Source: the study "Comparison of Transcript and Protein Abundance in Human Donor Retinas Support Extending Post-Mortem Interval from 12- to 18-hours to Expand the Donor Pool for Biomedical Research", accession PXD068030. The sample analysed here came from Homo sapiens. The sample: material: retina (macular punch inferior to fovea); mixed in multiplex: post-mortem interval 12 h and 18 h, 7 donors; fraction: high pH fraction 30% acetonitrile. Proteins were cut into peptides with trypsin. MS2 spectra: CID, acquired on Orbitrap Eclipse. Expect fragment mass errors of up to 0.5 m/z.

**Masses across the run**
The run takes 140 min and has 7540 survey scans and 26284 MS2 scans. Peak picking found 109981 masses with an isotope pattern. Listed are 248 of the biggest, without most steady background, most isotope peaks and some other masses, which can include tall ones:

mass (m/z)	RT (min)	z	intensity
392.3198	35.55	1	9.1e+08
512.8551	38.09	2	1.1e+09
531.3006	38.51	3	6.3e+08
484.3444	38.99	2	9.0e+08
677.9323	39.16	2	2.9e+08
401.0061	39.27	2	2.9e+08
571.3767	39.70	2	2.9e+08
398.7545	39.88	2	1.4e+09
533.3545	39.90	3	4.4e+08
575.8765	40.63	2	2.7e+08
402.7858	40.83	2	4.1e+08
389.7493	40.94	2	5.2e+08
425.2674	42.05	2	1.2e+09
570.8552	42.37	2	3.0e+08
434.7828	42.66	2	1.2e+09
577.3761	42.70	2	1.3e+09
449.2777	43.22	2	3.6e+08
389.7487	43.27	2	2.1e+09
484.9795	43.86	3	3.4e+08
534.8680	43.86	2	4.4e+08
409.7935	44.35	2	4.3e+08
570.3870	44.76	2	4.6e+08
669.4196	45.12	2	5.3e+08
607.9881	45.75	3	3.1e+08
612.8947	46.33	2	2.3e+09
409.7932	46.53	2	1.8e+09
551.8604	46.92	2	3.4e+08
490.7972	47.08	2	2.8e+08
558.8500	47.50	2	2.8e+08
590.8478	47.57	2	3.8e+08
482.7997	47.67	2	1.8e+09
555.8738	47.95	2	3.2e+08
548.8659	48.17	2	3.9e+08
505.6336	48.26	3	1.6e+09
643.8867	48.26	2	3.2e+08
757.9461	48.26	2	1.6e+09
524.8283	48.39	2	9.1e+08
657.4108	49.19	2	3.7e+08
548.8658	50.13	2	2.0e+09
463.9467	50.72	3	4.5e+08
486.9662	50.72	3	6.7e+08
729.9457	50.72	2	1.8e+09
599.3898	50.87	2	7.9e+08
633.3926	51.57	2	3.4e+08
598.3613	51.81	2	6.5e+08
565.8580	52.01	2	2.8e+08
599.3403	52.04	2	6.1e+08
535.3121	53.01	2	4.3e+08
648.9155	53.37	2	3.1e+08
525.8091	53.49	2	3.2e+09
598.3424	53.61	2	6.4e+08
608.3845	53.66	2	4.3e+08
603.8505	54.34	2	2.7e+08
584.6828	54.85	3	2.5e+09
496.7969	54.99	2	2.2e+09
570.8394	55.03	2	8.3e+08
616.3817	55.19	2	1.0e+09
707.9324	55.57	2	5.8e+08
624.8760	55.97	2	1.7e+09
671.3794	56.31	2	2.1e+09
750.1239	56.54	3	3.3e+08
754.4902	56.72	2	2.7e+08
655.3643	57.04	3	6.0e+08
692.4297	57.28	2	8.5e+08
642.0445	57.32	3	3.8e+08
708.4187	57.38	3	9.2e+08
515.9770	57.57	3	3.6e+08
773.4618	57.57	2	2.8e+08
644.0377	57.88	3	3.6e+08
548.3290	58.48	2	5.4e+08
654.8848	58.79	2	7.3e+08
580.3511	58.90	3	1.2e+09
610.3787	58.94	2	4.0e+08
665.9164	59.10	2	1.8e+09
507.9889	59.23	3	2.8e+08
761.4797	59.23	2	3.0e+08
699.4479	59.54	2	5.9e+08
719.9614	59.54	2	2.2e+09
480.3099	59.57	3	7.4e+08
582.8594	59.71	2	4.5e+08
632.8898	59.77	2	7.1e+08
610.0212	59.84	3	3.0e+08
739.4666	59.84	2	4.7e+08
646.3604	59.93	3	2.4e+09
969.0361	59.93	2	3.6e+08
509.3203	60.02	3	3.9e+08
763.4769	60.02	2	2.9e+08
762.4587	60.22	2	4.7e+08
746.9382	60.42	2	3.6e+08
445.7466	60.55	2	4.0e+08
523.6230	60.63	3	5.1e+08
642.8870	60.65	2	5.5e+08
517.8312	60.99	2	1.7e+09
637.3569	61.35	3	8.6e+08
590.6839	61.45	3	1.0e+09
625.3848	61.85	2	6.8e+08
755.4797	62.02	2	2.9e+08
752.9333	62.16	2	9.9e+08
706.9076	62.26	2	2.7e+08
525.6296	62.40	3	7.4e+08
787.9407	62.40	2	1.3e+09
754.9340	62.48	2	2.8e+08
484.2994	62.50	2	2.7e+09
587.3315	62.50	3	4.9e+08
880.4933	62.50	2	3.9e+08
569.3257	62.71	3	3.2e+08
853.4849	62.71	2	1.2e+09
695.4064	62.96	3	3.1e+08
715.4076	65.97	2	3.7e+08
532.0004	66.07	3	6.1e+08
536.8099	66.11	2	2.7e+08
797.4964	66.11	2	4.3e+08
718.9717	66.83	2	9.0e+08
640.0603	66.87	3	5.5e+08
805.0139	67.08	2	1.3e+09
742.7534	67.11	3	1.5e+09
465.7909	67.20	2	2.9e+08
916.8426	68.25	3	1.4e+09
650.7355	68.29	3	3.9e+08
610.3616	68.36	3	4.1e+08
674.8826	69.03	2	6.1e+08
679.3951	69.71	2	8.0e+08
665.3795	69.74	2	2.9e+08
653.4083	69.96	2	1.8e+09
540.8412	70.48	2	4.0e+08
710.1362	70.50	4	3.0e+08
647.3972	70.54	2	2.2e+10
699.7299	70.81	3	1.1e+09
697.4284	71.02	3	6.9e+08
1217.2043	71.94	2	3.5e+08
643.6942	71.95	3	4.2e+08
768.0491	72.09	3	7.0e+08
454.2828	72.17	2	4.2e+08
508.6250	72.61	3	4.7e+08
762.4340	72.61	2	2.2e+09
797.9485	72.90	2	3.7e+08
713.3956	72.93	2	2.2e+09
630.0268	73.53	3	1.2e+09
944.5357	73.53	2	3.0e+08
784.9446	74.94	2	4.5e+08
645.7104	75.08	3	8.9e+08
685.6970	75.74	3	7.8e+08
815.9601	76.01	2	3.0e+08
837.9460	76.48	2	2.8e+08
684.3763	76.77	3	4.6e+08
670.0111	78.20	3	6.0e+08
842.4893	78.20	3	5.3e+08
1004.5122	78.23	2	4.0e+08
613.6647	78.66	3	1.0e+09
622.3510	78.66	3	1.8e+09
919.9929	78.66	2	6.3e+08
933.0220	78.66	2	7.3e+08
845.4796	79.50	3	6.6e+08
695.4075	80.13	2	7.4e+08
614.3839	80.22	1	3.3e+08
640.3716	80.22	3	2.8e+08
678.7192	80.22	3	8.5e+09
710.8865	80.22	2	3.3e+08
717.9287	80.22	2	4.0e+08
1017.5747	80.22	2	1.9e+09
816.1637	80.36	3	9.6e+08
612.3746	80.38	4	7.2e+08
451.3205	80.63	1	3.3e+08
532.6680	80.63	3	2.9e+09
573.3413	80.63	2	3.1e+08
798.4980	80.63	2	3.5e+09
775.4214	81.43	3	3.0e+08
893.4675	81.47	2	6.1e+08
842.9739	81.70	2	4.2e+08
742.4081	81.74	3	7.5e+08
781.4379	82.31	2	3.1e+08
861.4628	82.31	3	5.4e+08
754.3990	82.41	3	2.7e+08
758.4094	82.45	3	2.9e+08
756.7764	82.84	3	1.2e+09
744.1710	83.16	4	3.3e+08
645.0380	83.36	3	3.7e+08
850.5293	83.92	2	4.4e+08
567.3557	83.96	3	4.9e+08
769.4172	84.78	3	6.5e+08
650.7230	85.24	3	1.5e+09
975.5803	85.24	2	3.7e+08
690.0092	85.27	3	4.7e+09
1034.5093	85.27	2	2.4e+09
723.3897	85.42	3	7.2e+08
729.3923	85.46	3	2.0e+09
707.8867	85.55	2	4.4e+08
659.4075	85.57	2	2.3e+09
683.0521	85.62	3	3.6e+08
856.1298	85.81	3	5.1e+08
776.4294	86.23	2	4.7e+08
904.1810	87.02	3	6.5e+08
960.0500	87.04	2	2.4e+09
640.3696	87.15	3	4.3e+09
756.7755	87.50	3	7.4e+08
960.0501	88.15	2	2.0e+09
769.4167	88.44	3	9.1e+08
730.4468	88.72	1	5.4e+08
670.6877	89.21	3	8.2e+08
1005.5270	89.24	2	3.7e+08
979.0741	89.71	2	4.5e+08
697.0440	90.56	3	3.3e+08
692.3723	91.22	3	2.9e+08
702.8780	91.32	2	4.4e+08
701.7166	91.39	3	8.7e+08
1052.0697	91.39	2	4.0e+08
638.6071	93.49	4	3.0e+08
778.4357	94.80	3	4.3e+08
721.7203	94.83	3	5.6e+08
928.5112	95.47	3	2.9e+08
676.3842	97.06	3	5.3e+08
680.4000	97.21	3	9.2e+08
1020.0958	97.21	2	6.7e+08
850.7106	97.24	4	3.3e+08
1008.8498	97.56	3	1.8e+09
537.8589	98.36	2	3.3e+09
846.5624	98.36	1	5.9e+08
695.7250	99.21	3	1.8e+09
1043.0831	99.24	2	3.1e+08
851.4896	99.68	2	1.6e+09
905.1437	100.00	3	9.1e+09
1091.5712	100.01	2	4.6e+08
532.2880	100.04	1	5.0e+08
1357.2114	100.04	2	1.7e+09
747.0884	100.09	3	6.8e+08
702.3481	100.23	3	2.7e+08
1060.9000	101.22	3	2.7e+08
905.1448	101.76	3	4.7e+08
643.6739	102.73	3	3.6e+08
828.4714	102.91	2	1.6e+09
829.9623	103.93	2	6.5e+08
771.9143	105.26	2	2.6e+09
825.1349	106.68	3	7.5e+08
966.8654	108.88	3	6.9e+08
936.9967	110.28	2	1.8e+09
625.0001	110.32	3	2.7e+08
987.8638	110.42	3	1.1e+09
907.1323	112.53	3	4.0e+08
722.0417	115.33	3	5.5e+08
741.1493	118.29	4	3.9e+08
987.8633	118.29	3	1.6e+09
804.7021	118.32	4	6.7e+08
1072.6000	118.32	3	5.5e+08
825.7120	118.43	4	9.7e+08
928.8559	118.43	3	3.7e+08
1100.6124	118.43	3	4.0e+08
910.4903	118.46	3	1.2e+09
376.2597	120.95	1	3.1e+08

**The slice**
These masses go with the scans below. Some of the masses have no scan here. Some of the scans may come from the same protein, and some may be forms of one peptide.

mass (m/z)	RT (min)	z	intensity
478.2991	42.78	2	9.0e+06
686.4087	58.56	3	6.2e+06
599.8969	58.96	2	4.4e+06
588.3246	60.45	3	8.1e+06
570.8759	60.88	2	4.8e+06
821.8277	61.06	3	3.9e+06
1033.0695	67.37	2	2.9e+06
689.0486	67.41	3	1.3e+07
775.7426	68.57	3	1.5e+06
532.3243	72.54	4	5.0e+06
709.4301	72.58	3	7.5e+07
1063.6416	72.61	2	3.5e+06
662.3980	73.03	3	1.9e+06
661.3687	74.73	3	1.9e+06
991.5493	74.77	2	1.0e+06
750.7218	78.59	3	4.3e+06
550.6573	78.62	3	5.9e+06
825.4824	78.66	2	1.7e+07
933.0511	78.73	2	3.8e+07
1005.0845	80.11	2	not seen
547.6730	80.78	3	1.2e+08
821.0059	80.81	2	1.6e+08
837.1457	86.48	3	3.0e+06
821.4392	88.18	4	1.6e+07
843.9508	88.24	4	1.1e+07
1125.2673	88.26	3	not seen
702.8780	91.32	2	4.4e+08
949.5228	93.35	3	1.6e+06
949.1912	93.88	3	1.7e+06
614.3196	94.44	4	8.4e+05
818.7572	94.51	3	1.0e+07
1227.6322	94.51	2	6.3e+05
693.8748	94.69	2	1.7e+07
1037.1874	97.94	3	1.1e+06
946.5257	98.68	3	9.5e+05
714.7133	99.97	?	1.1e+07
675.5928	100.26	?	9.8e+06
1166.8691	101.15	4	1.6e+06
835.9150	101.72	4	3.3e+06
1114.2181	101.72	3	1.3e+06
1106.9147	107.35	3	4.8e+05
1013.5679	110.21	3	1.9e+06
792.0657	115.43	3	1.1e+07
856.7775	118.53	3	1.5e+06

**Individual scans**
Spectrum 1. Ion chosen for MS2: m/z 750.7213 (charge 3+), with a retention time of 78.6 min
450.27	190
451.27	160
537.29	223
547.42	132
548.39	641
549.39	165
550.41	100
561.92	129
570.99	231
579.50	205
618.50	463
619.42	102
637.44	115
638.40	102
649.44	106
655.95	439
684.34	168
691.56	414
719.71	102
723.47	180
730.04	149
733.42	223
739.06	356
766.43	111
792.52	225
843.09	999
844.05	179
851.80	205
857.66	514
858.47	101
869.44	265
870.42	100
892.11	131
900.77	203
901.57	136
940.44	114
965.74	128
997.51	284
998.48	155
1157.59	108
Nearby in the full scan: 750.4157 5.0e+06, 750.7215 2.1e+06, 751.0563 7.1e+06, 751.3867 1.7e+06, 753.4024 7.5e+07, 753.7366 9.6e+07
Annotated peaks: {"y3": 450.27, "y4": 537.29, "y5": 684.34, "y7": 869.44, "y8": 940.44, "y9": 997.51, "b4": 766.43, "b10++": 655.95, "b11++": 691.56, "b14++": 857.66, "b9-H2O++": 618.50, "b15-H2O++": 892.11, "b16-H2O++": 965.74, "y7 isotope": 870.42, "y9 isotope": 998.48}
Peptide candidates:
* [TMTpro]-NSLFTGDTLGAGQFSFQR: high, 90%
From: Sec1 family domain-containing protein 1 (SCFD1, Q8WVM8)

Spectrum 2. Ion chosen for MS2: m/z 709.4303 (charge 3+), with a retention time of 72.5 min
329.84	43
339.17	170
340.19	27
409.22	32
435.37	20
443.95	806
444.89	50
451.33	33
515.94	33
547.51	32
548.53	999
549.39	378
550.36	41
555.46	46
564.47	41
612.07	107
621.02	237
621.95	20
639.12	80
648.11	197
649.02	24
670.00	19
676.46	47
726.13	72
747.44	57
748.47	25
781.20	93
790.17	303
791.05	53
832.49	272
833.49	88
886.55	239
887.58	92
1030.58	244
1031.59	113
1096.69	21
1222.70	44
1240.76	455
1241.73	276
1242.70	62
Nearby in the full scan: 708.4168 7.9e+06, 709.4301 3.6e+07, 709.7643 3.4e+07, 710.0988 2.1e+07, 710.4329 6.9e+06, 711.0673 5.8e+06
Annotated peaks: {"y1": 451.33, "y2": 548.53, "y3": 676.46, "y3++": 339.17, "y5": 886.55, "y5++": 443.95, "y7": 1096.69, "y9++": 648.11, "b5": 832.49, "b7": 1030.58, "b7++": 515.94, "b8++": 564.47, "b9": 1240.76, "b9++": 621.02, "b11++": 726.13, "b12++": 790.17, "y9-H2O++": 639.12, "b8-H2O++": 555.46, "b9-H2O": 1222.70, "b9-H2O++": 612.07, "b12-H2O++": 781.20, "y2 isotope": 549.39, "b5 isotope": 833.49, "y5 isotope": 887.58, "b7 isotope": 1031.59, "b9 isotope": 1241.73}
Peptide candidates:
* [TMTpro]-ETPSLPTPIPLQPK[TMTpro]: high, 90%
From: Cyclic nucleotide-gated channel beta-1 (CNGB1, Q14028)

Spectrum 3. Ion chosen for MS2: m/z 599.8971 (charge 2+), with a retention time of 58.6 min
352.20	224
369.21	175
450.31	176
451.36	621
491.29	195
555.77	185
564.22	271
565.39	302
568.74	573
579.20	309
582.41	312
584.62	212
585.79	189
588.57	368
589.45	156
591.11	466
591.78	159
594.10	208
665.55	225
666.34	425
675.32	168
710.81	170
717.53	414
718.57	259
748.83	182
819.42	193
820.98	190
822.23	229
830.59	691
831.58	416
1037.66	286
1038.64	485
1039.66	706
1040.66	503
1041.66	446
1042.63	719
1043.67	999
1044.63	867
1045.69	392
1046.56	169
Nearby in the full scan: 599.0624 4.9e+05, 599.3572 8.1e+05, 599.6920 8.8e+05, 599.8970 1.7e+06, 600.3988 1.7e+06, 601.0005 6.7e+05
Annotated peaks: {"y3": 369.21, "b2": 491.29, "b4": 717.53, "b5": 830.59, "y3-NH3": 352.20, "parent-H2O++": 591.11, "b5 isotope": 831.58}
Peptide candidates:
* [TMTpro]-SVLILPPR: high, 90%
From: Cyclic nucleotide-gated channel beta-1 (CNGB1, Q14028)

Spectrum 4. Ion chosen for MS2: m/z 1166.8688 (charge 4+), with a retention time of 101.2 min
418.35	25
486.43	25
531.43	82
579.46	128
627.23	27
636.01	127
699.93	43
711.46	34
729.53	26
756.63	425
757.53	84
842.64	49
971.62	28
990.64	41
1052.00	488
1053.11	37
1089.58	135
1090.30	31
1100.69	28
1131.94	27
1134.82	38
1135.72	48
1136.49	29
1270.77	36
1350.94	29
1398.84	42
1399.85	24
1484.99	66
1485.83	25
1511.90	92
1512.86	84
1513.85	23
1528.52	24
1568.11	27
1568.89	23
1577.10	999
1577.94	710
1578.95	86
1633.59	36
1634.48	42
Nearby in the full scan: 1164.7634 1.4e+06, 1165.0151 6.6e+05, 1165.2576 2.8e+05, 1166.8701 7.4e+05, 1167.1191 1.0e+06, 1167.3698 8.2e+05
Annotated peaks: {"y16++": 1135.72, "y23++": 1484.99, "y24++": 1528.52, "y25++": 1577.10, "y25+++": 1052.00, "y26++": 1633.59, "y26+++": 1089.58, "b1": 418.35, "b2": 531.43, "b4": 729.53, "b5": 842.64, "b6": 971.62, "b7": 1100.69, "b9": 1270.77, "b10": 1398.84, "b10++": 699.93, "b11": 1511.90, "b11++": 756.63, "b4-H2O": 711.46, "b10 isotope": 1399.85, "b11 isotope": 1512.86}
Peptide candidates:
* [TMTpro]-IIPTLEEGLQLPSPTATSQLPLESDAVEC[Carbamidomethyl]LNYQHYK[TMTpro] picked at isotope +1: high, 85%
From: Heterogeneous nuclear ribonucleoprotein K (HNRNPK, P61978)

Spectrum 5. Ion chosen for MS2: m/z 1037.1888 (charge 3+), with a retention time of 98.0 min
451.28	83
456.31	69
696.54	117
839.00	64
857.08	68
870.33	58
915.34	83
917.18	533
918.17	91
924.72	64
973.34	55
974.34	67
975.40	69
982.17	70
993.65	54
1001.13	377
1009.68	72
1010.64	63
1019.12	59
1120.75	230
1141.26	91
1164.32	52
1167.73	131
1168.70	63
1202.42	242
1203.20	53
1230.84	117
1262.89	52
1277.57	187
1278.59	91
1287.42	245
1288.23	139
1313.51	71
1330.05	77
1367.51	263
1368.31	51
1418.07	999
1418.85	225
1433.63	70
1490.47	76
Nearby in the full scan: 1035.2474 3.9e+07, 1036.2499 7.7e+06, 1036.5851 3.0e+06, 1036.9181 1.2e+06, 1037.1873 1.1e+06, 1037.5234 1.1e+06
Annotated peaks: {"y7": 870.33, "y10": 1277.57, "y11": 1433.63, "y16++": 973.34, "b9++": 696.54, "b12++": 839.00, "b13++": 917.18, "b16++": 1120.75, "b17++": 1202.42, "b18++": 1230.84, "b19++": 1287.42, "b20++": 1367.51, "b21++": 1418.07, "y10 isotope": 1278.59}
Peptide candidates:
* [TMTpro]-NELVQLYQVGEVRPFYYGLC[Carbamidomethyl]TPC[Carbamidomethyl]: high, 90%
From: Beta-1,4-glucuronyltransferase 1 (B4GAT1, O43505)

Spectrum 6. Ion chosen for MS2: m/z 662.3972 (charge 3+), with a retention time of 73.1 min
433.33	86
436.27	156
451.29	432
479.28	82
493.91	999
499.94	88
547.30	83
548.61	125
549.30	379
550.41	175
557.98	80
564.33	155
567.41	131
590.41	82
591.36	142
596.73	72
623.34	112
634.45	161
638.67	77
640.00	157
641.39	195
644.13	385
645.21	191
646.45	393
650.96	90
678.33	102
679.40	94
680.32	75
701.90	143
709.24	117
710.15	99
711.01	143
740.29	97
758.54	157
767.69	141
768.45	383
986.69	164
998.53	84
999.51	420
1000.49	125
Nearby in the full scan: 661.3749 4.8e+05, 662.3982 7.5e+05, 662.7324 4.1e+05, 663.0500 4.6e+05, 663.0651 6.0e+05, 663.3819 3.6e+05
Annotated peaks: {"y1": 451.29, "y2": 564.33, "y6": 986.69, "y6++": 493.91, "y7++": 557.98, "y8++": 623.34, "b1": 433.33, "b4": 740.29, "b6": 999.51, "b7++": 549.30, "y2-NH3": 547.30, "b6 isotope": 1000.49}
Peptide candidates:
* [TMTpro]-QPPIMQPPLDLK[TMTpro]: very high, 99%
From: Zinc finger protein 385A (ZNF385A, Q96PM9)

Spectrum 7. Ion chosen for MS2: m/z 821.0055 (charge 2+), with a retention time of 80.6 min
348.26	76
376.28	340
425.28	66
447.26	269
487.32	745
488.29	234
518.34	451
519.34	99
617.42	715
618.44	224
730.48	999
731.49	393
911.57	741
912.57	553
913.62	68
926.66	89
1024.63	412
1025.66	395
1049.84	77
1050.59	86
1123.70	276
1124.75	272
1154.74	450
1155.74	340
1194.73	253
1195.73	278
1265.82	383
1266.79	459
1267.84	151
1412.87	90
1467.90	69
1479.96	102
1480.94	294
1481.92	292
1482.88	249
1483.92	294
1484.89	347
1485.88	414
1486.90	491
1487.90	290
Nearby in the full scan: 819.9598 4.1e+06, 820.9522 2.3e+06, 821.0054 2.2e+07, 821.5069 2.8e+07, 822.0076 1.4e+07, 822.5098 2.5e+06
Annotated peaks: {"y4": 487.32, "y8": 911.57, "y9": 1024.63, "y10": 1123.70, "y11": 1194.73, "y12": 1265.82, "b1": 376.28, "b2": 447.26, "b3": 518.34, "b4": 617.42, "b5": 730.48, "b7": 926.66, "b9": 1154.74, "b10": 1267.84, "a1": 348.26, "y4 isotope": 488.29, "b3 isotope": 519.34, "b4 isotope": 618.44, "b5 isotope": 731.49, "y8 isotope": 912.57, "b9 isotope": 1155.74}
Peptide candidates:
* [TMTpro]-AAAVLPVLDLAQR: very high, 99%
From: NADH dehydrogenase [ubiquinone] flavoprotein 2, mitochondrial (NDUFV2, P19404)

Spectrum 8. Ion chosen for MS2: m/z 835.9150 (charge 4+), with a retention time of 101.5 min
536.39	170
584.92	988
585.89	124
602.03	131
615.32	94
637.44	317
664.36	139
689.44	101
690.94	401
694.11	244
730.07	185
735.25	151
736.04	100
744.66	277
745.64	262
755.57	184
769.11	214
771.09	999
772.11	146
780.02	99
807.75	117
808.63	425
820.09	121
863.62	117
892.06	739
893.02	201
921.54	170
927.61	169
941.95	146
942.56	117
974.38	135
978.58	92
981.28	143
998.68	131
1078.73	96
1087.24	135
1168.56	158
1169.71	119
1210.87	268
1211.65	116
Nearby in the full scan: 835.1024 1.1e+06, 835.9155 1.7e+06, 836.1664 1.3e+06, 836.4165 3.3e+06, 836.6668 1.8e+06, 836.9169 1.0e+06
Annotated peaks: {"y8": 974.38, "y10": 1168.56, "y10++": 584.92, "y12++": 690.94, "y13++": 755.57, "y14++": 820.09, "y15++": 863.62, "y16++": 892.06, "y17++": 927.61, "b9++": 637.44, "b13++": 808.63, "b16++": 981.28, "b18++": 1087.24, "a4": 689.44, "y9++ or b7++": 536.39, "y10 isotope": 1169.71}
Peptide candidates:
* [TMTpro]-NLQGLLQMAITAGSEEPDPPPEPMSEER: high, 90%
From: Hsp70-binding protein 1 (HSPBP1, Q9NZL4)

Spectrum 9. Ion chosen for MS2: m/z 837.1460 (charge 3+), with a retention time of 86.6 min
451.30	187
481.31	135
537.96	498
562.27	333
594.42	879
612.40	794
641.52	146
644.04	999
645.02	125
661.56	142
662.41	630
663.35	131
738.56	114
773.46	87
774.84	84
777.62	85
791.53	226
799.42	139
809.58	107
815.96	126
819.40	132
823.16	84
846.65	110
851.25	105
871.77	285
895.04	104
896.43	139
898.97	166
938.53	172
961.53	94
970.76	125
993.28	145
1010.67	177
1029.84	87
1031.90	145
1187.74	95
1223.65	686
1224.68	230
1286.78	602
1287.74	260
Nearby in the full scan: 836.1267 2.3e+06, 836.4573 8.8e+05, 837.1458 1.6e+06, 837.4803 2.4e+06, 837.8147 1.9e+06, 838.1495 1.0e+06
Annotated peaks: {"y1": 451.30, "y3": 662.41, "y4": 791.53, "y5": 938.53, "y8": 1223.65, "y11++": 774.84, "b6": 961.53, "b6++": 481.31, "b7++": 537.96, "b8": 1187.74, "b9": 1286.78, "b9++": 644.04, "y4-H2O": 773.46, "b12-H2O++": 777.62, "b8++ or b3-H2O": 594.42, "b3 or y8++": 612.40, "y3 isotope": 663.35, "y8 isotope": 1224.68, "b9 isotope": 1287.74}
Peptide candidates:
* [TMTpro]-LPPGEYILVPSTFEPNK[TMTpro]: very high, 99%
From: Calpain-2 catalytic subunit (CAPN2, P17655)

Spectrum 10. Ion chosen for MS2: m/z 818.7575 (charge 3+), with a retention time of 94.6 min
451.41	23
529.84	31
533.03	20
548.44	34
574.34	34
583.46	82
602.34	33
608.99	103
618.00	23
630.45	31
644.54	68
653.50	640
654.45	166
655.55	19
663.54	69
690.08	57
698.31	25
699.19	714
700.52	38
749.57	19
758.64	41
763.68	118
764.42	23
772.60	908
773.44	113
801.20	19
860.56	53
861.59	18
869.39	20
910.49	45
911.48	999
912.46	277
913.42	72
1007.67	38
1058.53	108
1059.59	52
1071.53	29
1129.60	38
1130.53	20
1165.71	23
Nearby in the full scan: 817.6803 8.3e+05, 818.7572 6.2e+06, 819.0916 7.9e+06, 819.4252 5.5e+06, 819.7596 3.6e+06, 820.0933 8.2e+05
Annotated peaks: {"y1": 451.41, "y2": 602.34, "y5": 911.48, "y6": 1058.53, "y6++": 529.84, "y7": 1129.60, "b3": 630.45, "b5": 860.56, "b6": 1007.67, "b8": 1165.71, "b8++": 583.46, "b9++": 663.54, "b10++": 699.19, "b11++": 772.60, "b8-H2O++": 574.34, "b10-H2O++": 690.08, "b11-H2O++": 763.68, "b5 isotope": 861.59, "y5 isotope": 912.46, "y6 isotope": 1059.59, "y7 isotope": 1130.53}
Peptide candidates:
* [TMTpro]-IVITEFGTC[Carbamidomethyl]AFPDPC[Trioxidation]K[TMTpro]: high, 90%
From: Retinoid isomerohydrolase (RPE65, Q16518)

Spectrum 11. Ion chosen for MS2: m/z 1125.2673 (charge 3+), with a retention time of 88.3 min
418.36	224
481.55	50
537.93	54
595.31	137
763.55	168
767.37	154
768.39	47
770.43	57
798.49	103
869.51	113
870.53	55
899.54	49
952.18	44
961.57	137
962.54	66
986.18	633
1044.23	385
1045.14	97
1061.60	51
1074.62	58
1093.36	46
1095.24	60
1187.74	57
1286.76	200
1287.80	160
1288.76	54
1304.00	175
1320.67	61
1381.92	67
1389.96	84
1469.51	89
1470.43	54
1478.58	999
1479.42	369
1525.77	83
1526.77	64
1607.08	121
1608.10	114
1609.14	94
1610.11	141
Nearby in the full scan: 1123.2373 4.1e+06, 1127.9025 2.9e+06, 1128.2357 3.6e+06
Annotated peaks: {"y4": 595.31, "y6": 767.37, "y10": 1525.77, "y10++": 763.55, "y13++": 952.18, "y15++": 1044.23, "y23++": 1478.58, "y23+++": 986.18, "b1": 418.36, "b5": 798.49, "b6": 961.57, "b7": 1074.62, "b7++": 537.93, "b8": 1187.74, "b9": 1286.76, "b18++": 1304.00, "b20++": 1389.96, "y23-H2O++": 1469.51, "a5": 770.43, "y6 isotope": 768.39, "b6 isotope": 962.54, "b9 isotope": 1287.80, "y10 isotope": 1526.77}
Peptide candidates:
* [TMTpro]-LPPGEYILVPSTFEPNK[TMTpro]DGDFC[Carbamidomethyl]IR picked at isotope +1: high, 90%
From: Calpain-2 catalytic subunit (CAPN2, P17655)

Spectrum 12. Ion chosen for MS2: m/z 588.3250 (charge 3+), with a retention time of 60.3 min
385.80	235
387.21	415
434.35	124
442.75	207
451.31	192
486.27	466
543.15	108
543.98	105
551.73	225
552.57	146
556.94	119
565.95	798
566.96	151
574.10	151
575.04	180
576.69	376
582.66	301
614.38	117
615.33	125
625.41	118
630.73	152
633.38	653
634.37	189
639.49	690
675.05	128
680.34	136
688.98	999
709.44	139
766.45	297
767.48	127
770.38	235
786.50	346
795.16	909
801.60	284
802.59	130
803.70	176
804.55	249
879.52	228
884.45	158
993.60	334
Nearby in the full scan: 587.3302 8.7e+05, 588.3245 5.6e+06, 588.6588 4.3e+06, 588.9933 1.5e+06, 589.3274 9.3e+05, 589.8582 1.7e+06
Annotated peaks: {"y3": 387.21, "y4": 486.27, "y5": 633.38, "y6": 770.38, "y6++": 385.80, "y7": 884.45, "y7++": 442.75, "b4": 709.44, "b5": 766.45, "b6": 879.52, "b7": 993.60, "b8++": 565.95, "b9++": 639.49, "b10++": 688.98, "b12++": 795.16, "y5-H2O": 615.33, "b8-H2O++": 556.94, "parent-H2O+++": 582.66, "y5 isotope": 634.37, "b5 isotope": 767.48}
Peptide candidates:
* [TMTpro]-AYGLGLNHFVPDR: very high, 99%
From: Retinoid isomerohydrolase (RPE65, Q16518)

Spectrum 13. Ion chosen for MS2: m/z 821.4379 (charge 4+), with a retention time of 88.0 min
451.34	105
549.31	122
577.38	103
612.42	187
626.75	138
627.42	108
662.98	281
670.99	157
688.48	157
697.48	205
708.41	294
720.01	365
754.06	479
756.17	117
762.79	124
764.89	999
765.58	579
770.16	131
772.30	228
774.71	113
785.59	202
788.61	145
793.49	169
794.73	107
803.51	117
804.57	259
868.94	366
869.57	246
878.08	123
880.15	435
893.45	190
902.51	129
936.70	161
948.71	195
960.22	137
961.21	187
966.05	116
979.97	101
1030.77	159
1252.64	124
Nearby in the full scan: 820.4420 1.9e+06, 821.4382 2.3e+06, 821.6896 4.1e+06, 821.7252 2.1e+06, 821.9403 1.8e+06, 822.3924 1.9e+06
Annotated peaks: {"y10": 902.51, "y13++": 764.89, "y15++": 880.15, "y16++": 936.70, "y17++": 979.97, "y18++": 1030.77, "b14++": 878.08, "b13-H2O++": 804.57, "b14-H2O++": 868.94}
Peptide candidates:
* [TMTpro]-FSC[Carbamidomethyl]EPAGGLTSLTEPPK[TMTpro]GPGFGVQAGL: low, 60%
From: NADH dehydrogenase [ubiquinone] flavoprotein 2, mitochondrial (NDUFV2, P19404), if the peptide is right

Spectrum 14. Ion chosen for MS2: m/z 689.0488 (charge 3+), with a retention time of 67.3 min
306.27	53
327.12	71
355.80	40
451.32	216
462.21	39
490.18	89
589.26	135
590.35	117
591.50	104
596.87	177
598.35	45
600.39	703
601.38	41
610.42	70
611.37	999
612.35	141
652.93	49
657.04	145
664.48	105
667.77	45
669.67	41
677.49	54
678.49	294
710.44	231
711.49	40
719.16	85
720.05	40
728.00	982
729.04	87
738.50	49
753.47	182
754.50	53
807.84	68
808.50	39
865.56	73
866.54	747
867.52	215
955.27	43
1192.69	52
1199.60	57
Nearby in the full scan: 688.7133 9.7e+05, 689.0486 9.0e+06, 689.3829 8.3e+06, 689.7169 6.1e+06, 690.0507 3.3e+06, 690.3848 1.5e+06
Annotated peaks: {"y1": 451.32, "y2": 611.37, "y2++": 306.27, "y3": 710.44, "y3++": 355.80, "y7": 1199.60, "y7++": 600.39, "y8++": 657.04, "y9++": 738.50, "b4": 753.47, "b5": 866.54, "b8": 1192.69, "b8++": 596.87, "b9++": 678.49, "b10++": 728.00, "b11++": 807.84, "b10-H2O++": 719.16, "y2 isotope": 612.35, "y3 isotope": 711.49, "b4 isotope": 754.50, "b5 isotope": 867.52}
Peptide candidates:
* [TMTpro]-SVVYLPNDYVC[Carbamidomethyl]K[TMTpro]: very high, 99%
From: Cyclic nucleotide-gated channel beta-1 (CNGB1, Q14028)

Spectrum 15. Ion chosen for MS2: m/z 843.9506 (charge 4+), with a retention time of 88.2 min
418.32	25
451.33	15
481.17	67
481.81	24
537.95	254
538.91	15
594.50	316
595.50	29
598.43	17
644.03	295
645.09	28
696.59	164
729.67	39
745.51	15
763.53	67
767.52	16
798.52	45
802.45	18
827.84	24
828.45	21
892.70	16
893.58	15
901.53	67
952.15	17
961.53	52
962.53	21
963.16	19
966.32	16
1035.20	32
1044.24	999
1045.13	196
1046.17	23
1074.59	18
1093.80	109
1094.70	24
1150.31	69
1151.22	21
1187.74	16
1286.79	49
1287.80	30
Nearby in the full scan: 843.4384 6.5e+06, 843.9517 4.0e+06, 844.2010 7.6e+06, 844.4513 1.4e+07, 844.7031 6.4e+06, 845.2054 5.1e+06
Against scan 9, this peptide measures about 863.36 Da heavier. Recurring here: that scan's b6, b7++, b8, b9 and b9++.
Annotated peaks: {"y10++": 763.53, "y11++": 827.84, "y12++": 901.53, "y15++": 1044.24, "y15+++": 696.59, "y16++": 1093.80, "y17++": 1150.31, "b1": 418.32, "b5": 798.52, "b6": 961.53, "b7": 1074.59, "b7++": 537.95, "b8": 1187.74, "b9": 1286.79, "b9++": 644.03, "y15-H2O++": 1035.20, "b8++ or b3-H2O": 594.50, "b6 isotope": 962.53, "b9 isotope": 1287.80}
Peptide candidates:
* [TMTpro]-LPPGEYILVPSTFEPNK[TMTpro]DGDFC[Carbamidomethyl]IR: very high, 99%
From: Calpain-2 catalytic subunit (CAPN2, P17655)

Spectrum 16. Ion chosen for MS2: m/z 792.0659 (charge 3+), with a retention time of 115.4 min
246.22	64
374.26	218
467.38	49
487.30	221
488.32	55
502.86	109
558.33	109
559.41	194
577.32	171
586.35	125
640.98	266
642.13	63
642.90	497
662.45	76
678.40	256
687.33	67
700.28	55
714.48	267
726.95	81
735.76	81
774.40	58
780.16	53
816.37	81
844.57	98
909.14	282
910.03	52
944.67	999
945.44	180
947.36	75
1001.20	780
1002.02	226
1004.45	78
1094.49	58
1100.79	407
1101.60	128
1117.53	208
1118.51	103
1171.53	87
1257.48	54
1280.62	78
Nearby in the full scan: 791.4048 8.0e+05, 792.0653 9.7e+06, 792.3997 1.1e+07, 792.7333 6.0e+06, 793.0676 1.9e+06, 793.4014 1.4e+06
Annotated peaks: {"y2": 246.22, "y3": 374.26, "y4": 487.30, "y5": 558.33, "y6": 687.33, "y7": 816.37, "y8": 947.36, "y9": 1094.49, "y10": 1257.48, "b5++": 467.38, "b6": 1004.45, "b6++": 502.86, "b7": 1117.53, "b7++": 559.41, "b8": 1280.62, "b8++": 640.98, "b9++": 714.48, "b10++": 780.16, "b11++": 844.57, "b12++": 909.14, "b13++": 944.67, "b14++": 1001.20, "b16++": 1100.79, "y4 isotope": 488.32, "b7 isotope": 1118.51}
Peptide candidates:
* [TMTpro]-QQWDAAIYFMEEALQAR: very high, 99%
From: Dynamin-like GTPase OPA1, mitochondrial (OPA1, O60313)

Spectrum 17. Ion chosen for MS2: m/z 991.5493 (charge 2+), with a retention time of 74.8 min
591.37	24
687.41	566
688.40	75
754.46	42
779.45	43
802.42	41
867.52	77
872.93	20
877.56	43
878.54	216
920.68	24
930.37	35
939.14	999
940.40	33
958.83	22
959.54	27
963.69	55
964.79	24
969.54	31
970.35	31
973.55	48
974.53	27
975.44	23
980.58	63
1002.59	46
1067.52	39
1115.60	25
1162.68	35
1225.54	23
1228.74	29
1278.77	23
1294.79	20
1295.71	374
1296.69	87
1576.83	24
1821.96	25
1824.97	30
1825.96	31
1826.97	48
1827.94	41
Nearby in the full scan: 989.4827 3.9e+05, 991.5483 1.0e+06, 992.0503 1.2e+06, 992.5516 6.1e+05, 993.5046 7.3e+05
Annotated peaks: {"y6": 687.41, "y7": 802.42, "y9": 1002.59, "y10": 1115.60, "y11": 1228.74, "y14": 1576.83, "b3": 591.37, "b4": 754.46, "b5": 867.52, "b6": 980.58, "b7": 1067.52, "b9": 1295.71, "b6-NH3": 963.69, "b8-H2O": 1162.68, "b9-NH3": 1278.77, "y6 isotope": 688.40, "b6-NH3 isotope": 964.79, "b9 isotope": 1296.69}
Peptide candidates:
* [TMTpro]-TANYLISIDPTNLSR: very high, 99%
From: Tubby-related protein 1 (TULP1, O00294)

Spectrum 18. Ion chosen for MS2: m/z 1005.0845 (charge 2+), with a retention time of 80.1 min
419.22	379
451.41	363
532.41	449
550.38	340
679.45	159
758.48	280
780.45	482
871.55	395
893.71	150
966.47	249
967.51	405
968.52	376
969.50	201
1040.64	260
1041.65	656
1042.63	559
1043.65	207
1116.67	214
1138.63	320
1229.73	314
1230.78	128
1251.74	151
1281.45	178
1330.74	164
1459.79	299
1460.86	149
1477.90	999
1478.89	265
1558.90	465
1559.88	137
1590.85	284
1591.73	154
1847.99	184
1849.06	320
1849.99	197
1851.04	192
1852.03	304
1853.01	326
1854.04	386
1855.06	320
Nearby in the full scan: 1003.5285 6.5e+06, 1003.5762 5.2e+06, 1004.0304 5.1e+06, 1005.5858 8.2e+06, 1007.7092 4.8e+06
Annotated peaks: {"y1": 451.41, "y2": 550.38, "y3": 679.45, "y4": 780.45, "y5": 893.71, "y7": 1138.63, "y8": 1251.74, "y10": 1477.90, "y11": 1590.85, "b1": 419.22, "b2": 532.41, "b4": 758.48, "b5": 871.55, "b7": 1116.67, "b8": 1229.73, "b9": 1330.74, "b10": 1459.79, "b11": 1558.90, "b8 isotope": 1230.78, "y10 isotope": 1478.89, "b11 isotope": 1559.88, "y11 isotope": 1591.73}
Peptide candidates:
* [TMTpro]-NLPEIMNITEVK[TMTpro]: very high, 99%
From: EKC/KEOPS complex subunit TPRKB (TPRKB, Q9Y3C4)

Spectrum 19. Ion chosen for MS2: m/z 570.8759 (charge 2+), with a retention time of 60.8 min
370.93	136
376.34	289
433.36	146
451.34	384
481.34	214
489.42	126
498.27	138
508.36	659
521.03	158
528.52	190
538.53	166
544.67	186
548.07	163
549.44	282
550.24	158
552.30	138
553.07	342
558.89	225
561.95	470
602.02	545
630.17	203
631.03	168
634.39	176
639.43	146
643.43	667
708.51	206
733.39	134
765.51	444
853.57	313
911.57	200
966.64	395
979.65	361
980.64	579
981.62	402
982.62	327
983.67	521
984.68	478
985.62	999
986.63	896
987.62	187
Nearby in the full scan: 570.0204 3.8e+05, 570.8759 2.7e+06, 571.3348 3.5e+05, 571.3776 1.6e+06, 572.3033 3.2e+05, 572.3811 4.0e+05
Annotated peaks: {"y4": 498.27, "y6": 708.51, "y7": 765.51, "b1": 376.34, "b2": 433.36, "b4": 643.43, "b6": 853.57, "b7": 966.64, "y4-NH3": 481.34, "parent-H2O++": 561.95}
Peptide candidates:
* [TMTpro]-AGPLPLLR: very high, 98%
From: Zinc finger protein 385A (ZNF385A, Q96PM9)

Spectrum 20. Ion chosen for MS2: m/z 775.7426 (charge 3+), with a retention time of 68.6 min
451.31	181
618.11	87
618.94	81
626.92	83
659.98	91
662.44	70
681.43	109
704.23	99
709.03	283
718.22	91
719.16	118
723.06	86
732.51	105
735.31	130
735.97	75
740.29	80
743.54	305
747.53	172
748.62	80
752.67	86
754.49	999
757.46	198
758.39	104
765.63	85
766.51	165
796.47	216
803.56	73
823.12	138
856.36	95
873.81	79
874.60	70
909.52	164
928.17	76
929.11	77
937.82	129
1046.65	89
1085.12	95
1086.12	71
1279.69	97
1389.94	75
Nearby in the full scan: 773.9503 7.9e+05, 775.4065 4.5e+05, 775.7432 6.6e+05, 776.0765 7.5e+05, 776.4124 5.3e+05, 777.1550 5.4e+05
Annotated peaks: {"y1": 451.31, "y3": 681.43, "y4": 796.47, "y5": 909.52, "y6": 1046.65, "y9++": 735.31, "b5": 856.36, "b8": 1279.69, "b9++": 709.03, "b10++": 765.63, "b11++": 823.12, "b12++": 873.81, "b13++": 937.82, "b13-H2O++": 929.11}
Peptide candidates:
* [TMTpro]-GM[Oxidation]YPSYFLHLDTEK[TMTpro]: very high, 99%
From: Tubby-related protein 1 (TULP1, O00294)

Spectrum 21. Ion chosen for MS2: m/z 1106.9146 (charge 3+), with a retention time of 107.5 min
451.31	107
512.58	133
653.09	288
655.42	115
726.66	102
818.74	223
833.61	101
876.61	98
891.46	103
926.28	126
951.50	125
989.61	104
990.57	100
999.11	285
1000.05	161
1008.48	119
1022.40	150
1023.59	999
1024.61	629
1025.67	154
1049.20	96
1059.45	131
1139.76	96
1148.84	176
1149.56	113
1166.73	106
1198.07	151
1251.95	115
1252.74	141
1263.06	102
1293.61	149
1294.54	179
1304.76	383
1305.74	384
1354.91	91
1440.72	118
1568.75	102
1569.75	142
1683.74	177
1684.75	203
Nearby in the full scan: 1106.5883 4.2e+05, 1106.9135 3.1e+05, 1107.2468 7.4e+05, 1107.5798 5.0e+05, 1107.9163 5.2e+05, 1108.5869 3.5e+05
Annotated peaks: {"y1": 451.31, "y3": 655.42, "y7": 1023.59, "y7++": 512.58, "y10": 1304.76, "y10++": 653.09, "y11++": 726.66, "y13++": 818.74, "y19++": 1149.56, "y22++": 1305.74, "b5": 951.50, "b6": 1022.40, "b9": 1293.61, "b10": 1440.72, "b11": 1568.75, "b12": 1683.74, "b18++": 1148.84, "b12-H2O++": 833.61, "b15-H2O++": 999.11, "b18-H2O++": 1139.76, "y7 isotope": 1024.61, "b12 isotope": 1684.75}
Peptide candidates:
* [TMTpro]-N[Deamidated]EC[Carbamidomethyl]LEAGTLFQDPSFPAIPSALGFK[TMTpro]: high, 90%
From: Calpain-2 catalytic subunit (CAPN2, P17655)

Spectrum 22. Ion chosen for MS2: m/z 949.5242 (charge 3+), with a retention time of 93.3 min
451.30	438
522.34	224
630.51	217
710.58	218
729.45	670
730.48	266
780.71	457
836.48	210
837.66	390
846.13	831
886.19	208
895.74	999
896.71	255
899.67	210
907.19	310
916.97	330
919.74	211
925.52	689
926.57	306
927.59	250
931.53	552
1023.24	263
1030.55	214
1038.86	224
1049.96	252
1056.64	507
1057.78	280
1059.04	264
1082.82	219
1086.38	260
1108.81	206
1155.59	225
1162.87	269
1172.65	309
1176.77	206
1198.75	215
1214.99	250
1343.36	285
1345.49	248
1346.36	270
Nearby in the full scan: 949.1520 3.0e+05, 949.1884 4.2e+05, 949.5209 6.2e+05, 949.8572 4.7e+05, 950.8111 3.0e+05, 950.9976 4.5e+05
Annotated peaks: {"y6": 729.45, "y8": 925.52, "y9": 1056.64, "y10": 1155.59, "y22++": 1214.99, "b8": 1176.77, "b10++": 710.58, "b13++": 846.13, "b14++": 895.74, "b17++": 1059.04, "b12-H2O++": 780.71, "y6 isotope": 730.48, "y8 isotope": 926.57, "y9 isotope": 1057.78}
Peptide candidates:
* [TMTpro]-LVTIM[Oxidation]LANNETGIVMPVPEISQR picked at isotope +1: high, 90%
From: Selenocysteine lyase (SCLY, Q96I15)

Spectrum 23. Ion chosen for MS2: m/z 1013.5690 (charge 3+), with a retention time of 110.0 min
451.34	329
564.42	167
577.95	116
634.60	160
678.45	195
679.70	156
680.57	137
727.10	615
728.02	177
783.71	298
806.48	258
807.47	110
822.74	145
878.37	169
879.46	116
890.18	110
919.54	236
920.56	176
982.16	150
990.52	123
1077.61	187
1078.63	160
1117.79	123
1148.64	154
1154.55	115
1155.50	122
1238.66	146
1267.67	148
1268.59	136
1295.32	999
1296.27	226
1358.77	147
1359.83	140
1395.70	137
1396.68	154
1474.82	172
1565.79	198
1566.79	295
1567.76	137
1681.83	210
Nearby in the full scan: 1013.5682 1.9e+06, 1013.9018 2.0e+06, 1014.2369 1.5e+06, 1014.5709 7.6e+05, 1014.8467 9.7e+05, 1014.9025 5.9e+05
Annotated peaks: {"y1": 451.34, "y2": 564.42, "y3": 678.45, "y4": 806.48, "y5": 919.54, "y6": 990.52, "y7": 1077.61, "y8": 1148.64, "y10": 1358.77, "y13++": 822.74, "b5": 878.37, "b7": 1154.55, "b7++": 577.95, "b8": 1267.67, "b9": 1395.70, "b10++": 727.10, "b11": 1565.79, "b11++": 783.71, "y4 isotope": 807.47, "b5 isotope": 879.46, "y5 isotope": 920.56, "y7 isotope": 1078.63, "b8 isotope": 1268.59, "y10 isotope": 1359.83}
Peptide candidates:
* [TMTpro]-TEETLFEIQGIDPIASAIQNLK[TMTpro]: very high, 99%
From: TRAF family member-associated NF-kappa-B activator (TANK, Q92844)

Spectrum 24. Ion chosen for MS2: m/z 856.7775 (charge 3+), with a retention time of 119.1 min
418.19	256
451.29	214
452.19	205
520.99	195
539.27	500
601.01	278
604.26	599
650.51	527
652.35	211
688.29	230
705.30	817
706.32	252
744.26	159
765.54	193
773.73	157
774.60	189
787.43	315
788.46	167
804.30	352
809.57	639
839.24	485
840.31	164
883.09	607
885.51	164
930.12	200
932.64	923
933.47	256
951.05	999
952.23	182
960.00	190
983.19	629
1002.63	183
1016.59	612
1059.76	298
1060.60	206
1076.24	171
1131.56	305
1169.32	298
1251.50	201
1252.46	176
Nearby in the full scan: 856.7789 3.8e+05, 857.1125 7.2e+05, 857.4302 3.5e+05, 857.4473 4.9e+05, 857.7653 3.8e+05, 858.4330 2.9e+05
Annotated peaks: {"y3": 418.19, "y5": 604.26, "y6": 705.30, "y7": 804.30, "y11": 1251.50, "b4": 688.29, "b5": 787.43, "b8": 1131.56, "b12++": 773.73, "b13++": 809.57, "b14++": 883.09, "b15++": 932.64, "b16++": 983.19, "b18++": 1076.24, "b19++": 1169.32, "b10-H2O++": 650.51, "b17-H2O++": 1002.63, "y6 isotope": 706.32, "b5 isotope": 788.46, "y11 isotope": 1252.46}
Peptide candidates:
* [TMTpro]-GVQVVAC[Carbamidomethyl]LSVNDAFVTGEWGR: high, 90%
From: Peroxiredoxin-5, mitochondrial (PRDX5, P30044)

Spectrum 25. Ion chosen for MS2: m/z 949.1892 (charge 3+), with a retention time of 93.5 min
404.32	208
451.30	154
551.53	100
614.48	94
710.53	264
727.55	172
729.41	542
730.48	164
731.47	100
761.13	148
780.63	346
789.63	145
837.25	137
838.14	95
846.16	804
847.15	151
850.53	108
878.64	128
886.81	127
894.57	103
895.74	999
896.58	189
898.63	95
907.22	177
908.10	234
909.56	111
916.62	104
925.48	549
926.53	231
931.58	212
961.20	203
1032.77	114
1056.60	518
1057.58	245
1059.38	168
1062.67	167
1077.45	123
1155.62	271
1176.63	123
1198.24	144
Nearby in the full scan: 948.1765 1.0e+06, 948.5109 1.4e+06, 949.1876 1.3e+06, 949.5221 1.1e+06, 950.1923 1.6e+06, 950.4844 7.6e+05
Annotated peaks: {"y6": 729.41, "y8": 925.48, "y9": 1056.60, "y10": 1155.62, "b5": 878.64, "b7": 1062.67, "b8": 1176.63, "b11++": 761.13, "b12++": 789.63, "b13++": 846.16, "b14++": 895.74, "b15++": 961.20, "b17++": 1059.38, "b12-H2O++": 780.63, "a5": 850.53, "y6 isotope": 730.48, "y8 isotope": 926.53, "y9 isotope": 1057.58}
Peptide candidates:
* [TMTpro]-LVTIM[Oxidation]LANNETGIVMPVPEISQR: high, 90%
From: Selenocysteine lyase (SCLY, Q96I15)

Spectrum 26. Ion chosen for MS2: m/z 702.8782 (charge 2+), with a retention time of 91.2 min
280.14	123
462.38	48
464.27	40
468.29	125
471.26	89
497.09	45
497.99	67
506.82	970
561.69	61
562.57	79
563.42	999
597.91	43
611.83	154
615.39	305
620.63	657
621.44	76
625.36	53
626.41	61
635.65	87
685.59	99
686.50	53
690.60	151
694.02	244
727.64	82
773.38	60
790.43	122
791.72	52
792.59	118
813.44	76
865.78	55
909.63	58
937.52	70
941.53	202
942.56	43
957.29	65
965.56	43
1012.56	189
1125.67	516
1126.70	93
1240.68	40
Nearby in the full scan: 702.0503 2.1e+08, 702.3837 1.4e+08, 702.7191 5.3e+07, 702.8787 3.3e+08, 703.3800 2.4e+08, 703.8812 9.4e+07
Annotated peaks: none made
Peptide candidates: no confident match

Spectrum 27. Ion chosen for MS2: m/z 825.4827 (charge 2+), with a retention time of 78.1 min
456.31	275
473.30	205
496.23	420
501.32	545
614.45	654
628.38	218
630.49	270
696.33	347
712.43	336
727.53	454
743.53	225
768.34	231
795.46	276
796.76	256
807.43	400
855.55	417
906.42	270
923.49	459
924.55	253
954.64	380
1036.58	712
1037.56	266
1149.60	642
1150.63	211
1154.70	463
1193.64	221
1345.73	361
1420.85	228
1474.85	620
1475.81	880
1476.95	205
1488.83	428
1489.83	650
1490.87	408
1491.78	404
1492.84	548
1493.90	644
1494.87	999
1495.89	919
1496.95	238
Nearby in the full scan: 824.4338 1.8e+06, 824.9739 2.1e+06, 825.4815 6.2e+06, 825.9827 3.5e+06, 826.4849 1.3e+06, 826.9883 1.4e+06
Annotated peaks: {"y4": 496.23, "y6": 696.33, "y7": 795.46, "y8": 923.49, "y9": 1036.58, "y10": 1149.60, "b2": 501.32, "b3": 614.45, "b4": 727.53, "b5": 855.55, "b6": 954.64, "b8": 1154.70, "b11": 1475.81, "y8-NH3": 906.42, "a2": 473.30, "y8 isotope": 924.55, "y9 isotope": 1037.56, "y10 isotope": 1150.63, "b11 isotope": 1476.95}
Peptide candidates:
* [TMTpro]-PVLLQVAESAYR: very high, 99%
From: Electrogenic aspartate/glutamate antiporter SLC25A13, mitochondrial (SLC25A13, Q9UJS0)

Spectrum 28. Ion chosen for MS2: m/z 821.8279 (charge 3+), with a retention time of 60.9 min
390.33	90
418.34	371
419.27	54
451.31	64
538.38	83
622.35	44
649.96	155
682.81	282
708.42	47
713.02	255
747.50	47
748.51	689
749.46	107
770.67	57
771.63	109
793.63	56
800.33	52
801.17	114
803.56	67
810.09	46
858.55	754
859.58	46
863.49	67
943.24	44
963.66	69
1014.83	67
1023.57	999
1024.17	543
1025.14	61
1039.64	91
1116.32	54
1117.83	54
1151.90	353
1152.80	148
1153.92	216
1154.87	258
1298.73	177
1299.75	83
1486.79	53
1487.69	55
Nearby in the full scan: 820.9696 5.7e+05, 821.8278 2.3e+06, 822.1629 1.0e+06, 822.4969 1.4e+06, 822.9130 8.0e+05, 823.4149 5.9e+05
Annotated peaks: {"y1": 451.31, "y2": 538.38, "y4": 748.51, "y5": 863.49, "y7++": 713.02, "y8++": 770.67, "y13++": 1023.57, "y13+++": 682.81, "b1": 418.34, "b7": 1039.64, "b9++": 801.17, "b10++": 858.55, "b12++": 963.66, "y13-H2O++": 1014.83, "a1": 390.33, "b1 isotope": 419.27, "y4 isotope": 749.46}
Peptide candidates:
* [TMTpro]-IPPLQADK[TMTpro]EDPISK[TMTpro]: very high, 99%
From: Retinoid isomerohydrolase (RPE65, Q16518)

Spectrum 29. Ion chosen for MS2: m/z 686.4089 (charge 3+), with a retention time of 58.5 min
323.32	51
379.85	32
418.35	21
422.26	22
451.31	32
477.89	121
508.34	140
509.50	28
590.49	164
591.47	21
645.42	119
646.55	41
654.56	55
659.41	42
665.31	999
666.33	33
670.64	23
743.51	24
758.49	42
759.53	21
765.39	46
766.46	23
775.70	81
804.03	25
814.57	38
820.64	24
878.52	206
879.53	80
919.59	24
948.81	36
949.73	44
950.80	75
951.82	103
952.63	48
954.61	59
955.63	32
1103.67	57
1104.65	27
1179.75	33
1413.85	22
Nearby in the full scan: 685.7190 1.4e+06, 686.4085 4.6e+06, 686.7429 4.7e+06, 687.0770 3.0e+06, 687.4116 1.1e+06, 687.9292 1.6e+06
Annotated peaks: {"y1": 451.31, "y2": 508.34, "y3": 645.42, "y3++": 323.32, "y4": 758.49, "y4++": 379.85, "y6": 954.61, "y6++": 477.89, "y8": 1179.75, "y8++": 590.49, "y12++": 820.64, "b1": 418.35, "b4": 765.39, "b5": 878.52, "b7": 1103.67, "b11++": 775.70, "b12++": 804.03, "y2 isotope": 509.50, "y3 isotope": 646.55, "y4 isotope": 759.53, "b5 isotope": 879.53, "y6 isotope": 955.63, "b7 isotope": 1104.65}
Peptide candidates:
* [TMTpro]-LEM[Oxidation]ALPQPVLHGK[TMTpro]: very high, 99%
From: Cyclic nucleotide-gated channel beta-1 (CNGB1, Q14028)

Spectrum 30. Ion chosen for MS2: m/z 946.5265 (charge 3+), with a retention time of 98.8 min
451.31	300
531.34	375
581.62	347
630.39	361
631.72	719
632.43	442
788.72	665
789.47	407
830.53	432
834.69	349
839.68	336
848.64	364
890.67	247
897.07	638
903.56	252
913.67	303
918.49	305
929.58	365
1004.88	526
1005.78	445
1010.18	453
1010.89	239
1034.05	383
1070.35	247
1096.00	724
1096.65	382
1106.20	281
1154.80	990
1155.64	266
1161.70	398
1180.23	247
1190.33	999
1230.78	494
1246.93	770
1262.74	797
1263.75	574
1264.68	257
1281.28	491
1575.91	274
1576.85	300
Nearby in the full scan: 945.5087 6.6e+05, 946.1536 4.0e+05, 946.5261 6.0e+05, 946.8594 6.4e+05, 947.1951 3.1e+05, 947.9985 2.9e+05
Annotated peaks: {"y5": 531.34, "y6": 630.39, "y8": 830.53, "y9": 929.58, "y15": 1575.91, "y15++": 788.72, "b8": 1161.70, "b9": 1262.74, "b16++": 1004.88, "b9 isotope": 1263.75, "y15 isotope": 1576.85}
Peptide candidates:
* [TMTpro]-NSITLTNLTPGTEYVVSIVALN[Deamidated]GR: low, 40%
From: Fibronectin (FN1, P02751), if the peptide is right

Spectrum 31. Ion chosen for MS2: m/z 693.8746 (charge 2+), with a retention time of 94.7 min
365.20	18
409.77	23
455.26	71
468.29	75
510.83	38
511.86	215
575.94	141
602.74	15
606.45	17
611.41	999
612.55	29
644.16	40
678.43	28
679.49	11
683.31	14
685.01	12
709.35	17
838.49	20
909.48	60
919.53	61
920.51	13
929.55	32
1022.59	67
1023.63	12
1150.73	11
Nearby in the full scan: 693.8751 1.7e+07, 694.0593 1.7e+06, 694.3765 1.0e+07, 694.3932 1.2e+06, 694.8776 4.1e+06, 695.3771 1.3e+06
Annotated peaks: {"y3": 365.20, "y8": 919.53, "b1": 468.29, "b3": 678.43, "b4": 838.49, "b5": 909.48, "b6": 1022.59, "b7": 1150.73, "b7++": 575.94, "b3 isotope": 679.49, "y8 isotope": 920.51, "b6 isotope": 1023.63}
Peptide candidates:
* [TMTpro]-YPLC[Carbamidomethyl]ALQAF: high, 90%
From: Tubby-related protein 1 (TULP1, O00294) (or a close relative)

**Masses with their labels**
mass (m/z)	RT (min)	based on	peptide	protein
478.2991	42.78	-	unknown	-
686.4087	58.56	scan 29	[TMTpro]-LEM[Oxidation]ALPQPVLHGK[TMTpro]	CNGB1
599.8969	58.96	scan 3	[TMTpro]-SVLILPPR	CNGB1
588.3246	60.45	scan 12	[TMTpro]-AYGLGLNHFVPDR	RPE65
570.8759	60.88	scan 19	[TMTpro]-AGPLPLLR	ZNF385A
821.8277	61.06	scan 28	[TMTpro]-IPPLQADK[TMTpro]EDPISK[TMTpro]	RPE65
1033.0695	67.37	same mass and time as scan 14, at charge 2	[TMTpro]-SVVYLPNDYVC[Carbamidomethyl]K[TMTpro]	CNGB1
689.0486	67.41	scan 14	[TMTpro]-SVVYLPNDYVC[Carbamidomethyl]K[TMTpro]	CNGB1
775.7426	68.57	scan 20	[TMTpro]-GM[Oxidation]YPSYFLHLDTEK[TMTpro]	TULP1
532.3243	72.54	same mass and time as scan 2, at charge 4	[TMTpro]-ETPSLPTPIPLQPK[TMTpro]	CNGB1
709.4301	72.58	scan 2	[TMTpro]-ETPSLPTPIPLQPK[TMTpro]	CNGB1
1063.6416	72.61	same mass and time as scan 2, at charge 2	[TMTpro]-ETPSLPTPIPLQPK[TMTpro]	CNGB1
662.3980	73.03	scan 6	[TMTpro]-QPPIMQPPLDLK[TMTpro]	ZNF385A
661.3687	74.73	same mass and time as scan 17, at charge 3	[TMTpro]-TANYLISIDPTNLSR	TULP1
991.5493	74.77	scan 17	[TMTpro]-TANYLISIDPTNLSR	TULP1
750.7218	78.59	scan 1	[TMTpro]-NSLFTGDTLGAGQFSFQR	SCFD1
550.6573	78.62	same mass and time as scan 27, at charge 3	[TMTpro]-PVLLQVAESAYR	SLC25A13
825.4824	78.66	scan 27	[TMTpro]-PVLLQVAESAYR	SLC25A13
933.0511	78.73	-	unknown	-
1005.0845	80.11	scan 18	[TMTpro]-NLPEIMNITEVK[TMTpro]	TPRKB
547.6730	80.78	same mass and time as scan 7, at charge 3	[TMTpro]-AAAVLPVLDLAQR	NDUFV2
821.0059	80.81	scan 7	[TMTpro]-AAAVLPVLDLAQR	NDUFV2
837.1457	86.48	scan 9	[TMTpro]-LPPGEYILVPSTFEPNK[TMTpro]	CAPN2
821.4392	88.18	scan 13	[TMTpro]-FSC[Carbamidomethyl]EPAGGLTSLTEPPK[TMTpro]GPGFGVQAGL (uncertain)	NDUFV2, if the peptide is right
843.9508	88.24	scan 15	[TMTpro]-LPPGEYILVPSTFEPNK[TMTpro]DGDFC[Carbamidomethyl]IR	CAPN2
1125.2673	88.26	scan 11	[TMTpro]-LPPGEYILVPSTFEPNK[TMTpro]DGDFC[Carbamidomethyl]IR picked at isotope +1	CAPN2
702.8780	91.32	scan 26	unknown	-
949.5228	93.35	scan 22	[TMTpro]-LVTIM[Oxidation]LANNETGIVMPVPEISQR picked at isotope +1	SCLY
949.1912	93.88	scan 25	[TMTpro]-LVTIM[Oxidation]LANNETGIVMPVPEISQR	SCLY
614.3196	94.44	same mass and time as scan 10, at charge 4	[TMTpro]-IVITEFGTC[Carbamidomethyl]AFPDPC[Trioxidation]K[TMTpro]	RPE65
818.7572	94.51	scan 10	[TMTpro]-IVITEFGTC[Carbamidomethyl]AFPDPC[Trioxidation]K[TMTpro]	RPE65
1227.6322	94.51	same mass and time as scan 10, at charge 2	[TMTpro]-IVITEFGTC[Carbamidomethyl]AFPDPC[Trioxidation]K[TMTpro]	RPE65
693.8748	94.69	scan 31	[TMTpro]-YPLC[Carbamidomethyl]ALQAF	TULP1 (or a close relative)
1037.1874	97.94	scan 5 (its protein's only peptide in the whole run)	[TMTpro]-NELVQLYQVGEVRPFYYGLC[Carbamidomethyl]TPC[Carbamidomethyl]	B4GAT1 (rests on one peptide)
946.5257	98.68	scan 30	[TMTpro]-NSITLTNLTPGTEYVVSIVALN[Deamidated]GR (only a guess)	FN1, if the peptide is right
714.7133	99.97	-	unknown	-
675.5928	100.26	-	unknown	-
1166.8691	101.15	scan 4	[TMTpro]-IIPTLEEGLQLPSPTATSQLPLESDAVEC[Carbamidomethyl]LNYQHYK[TMTpro] picked at isotope +1	HNRNPK
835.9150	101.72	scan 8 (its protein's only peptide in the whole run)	[TMTpro]-NLQGLLQMAITAGSEEPDPPPEPMSEER	HSPBP1 (rests on one peptide)
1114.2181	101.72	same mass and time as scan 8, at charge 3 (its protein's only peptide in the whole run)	[TMTpro]-NLQGLLQMAITAGSEEPDPPPEPMSEER	HSPBP1 (rests on one peptide)
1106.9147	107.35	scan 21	[TMTpro]-N[Deamidated]EC[Carbamidomethyl]LEAGTLFQDPSFPAIPSALGFK[TMTpro]	CAPN2
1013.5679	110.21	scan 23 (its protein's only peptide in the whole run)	[TMTpro]-TEETLFEIQGIDPIASAIQNLK[TMTpro]	TANK (rests on one peptide)
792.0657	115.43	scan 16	[TMTpro]-QQWDAAIYFMEEALQAR	OPA1
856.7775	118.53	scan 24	[TMTpro]-GVQVVAC[Carbamidomethyl]LSVNDAFVTGEWGR	PRDX5

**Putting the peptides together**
- Scans 2, 3, 14 and 29: 4 peptides of Cyclic nucleotide-gated channel beta-1 (CNGB1, Q14028). These scans cover residues 211-224, 263-275, 980-991 and 1095-1102 of its 1251 residues.
- Scans 6 and 19: 2 peptides of Zinc finger protein 385A (ZNF385A, Q96PM9). These scans cover residues 9-28 of its 386 residues.
- Scans 9, 11, 15 and 21: 3 peptides of Calpain-2 catalytic subunit (CAPN2, P17655). These scans cover residues 37-61 and 477-500 of its 700 residues.
- Scans 10, 12 and 28: 3 peptides of Retinoid isomerohydrolase (RPE65, Q16518). These scans cover residues 98-113, 209-222 and 434-446 of its 533 residues.
- Scans 17, 20 and 31: 3 peptides of Tubby-related protein 1 (TULP1, O00294). These scans cover residues 319-332, 347-361 and 520-528 of its 542 residues. 1 of the peptides could also come from a close relative.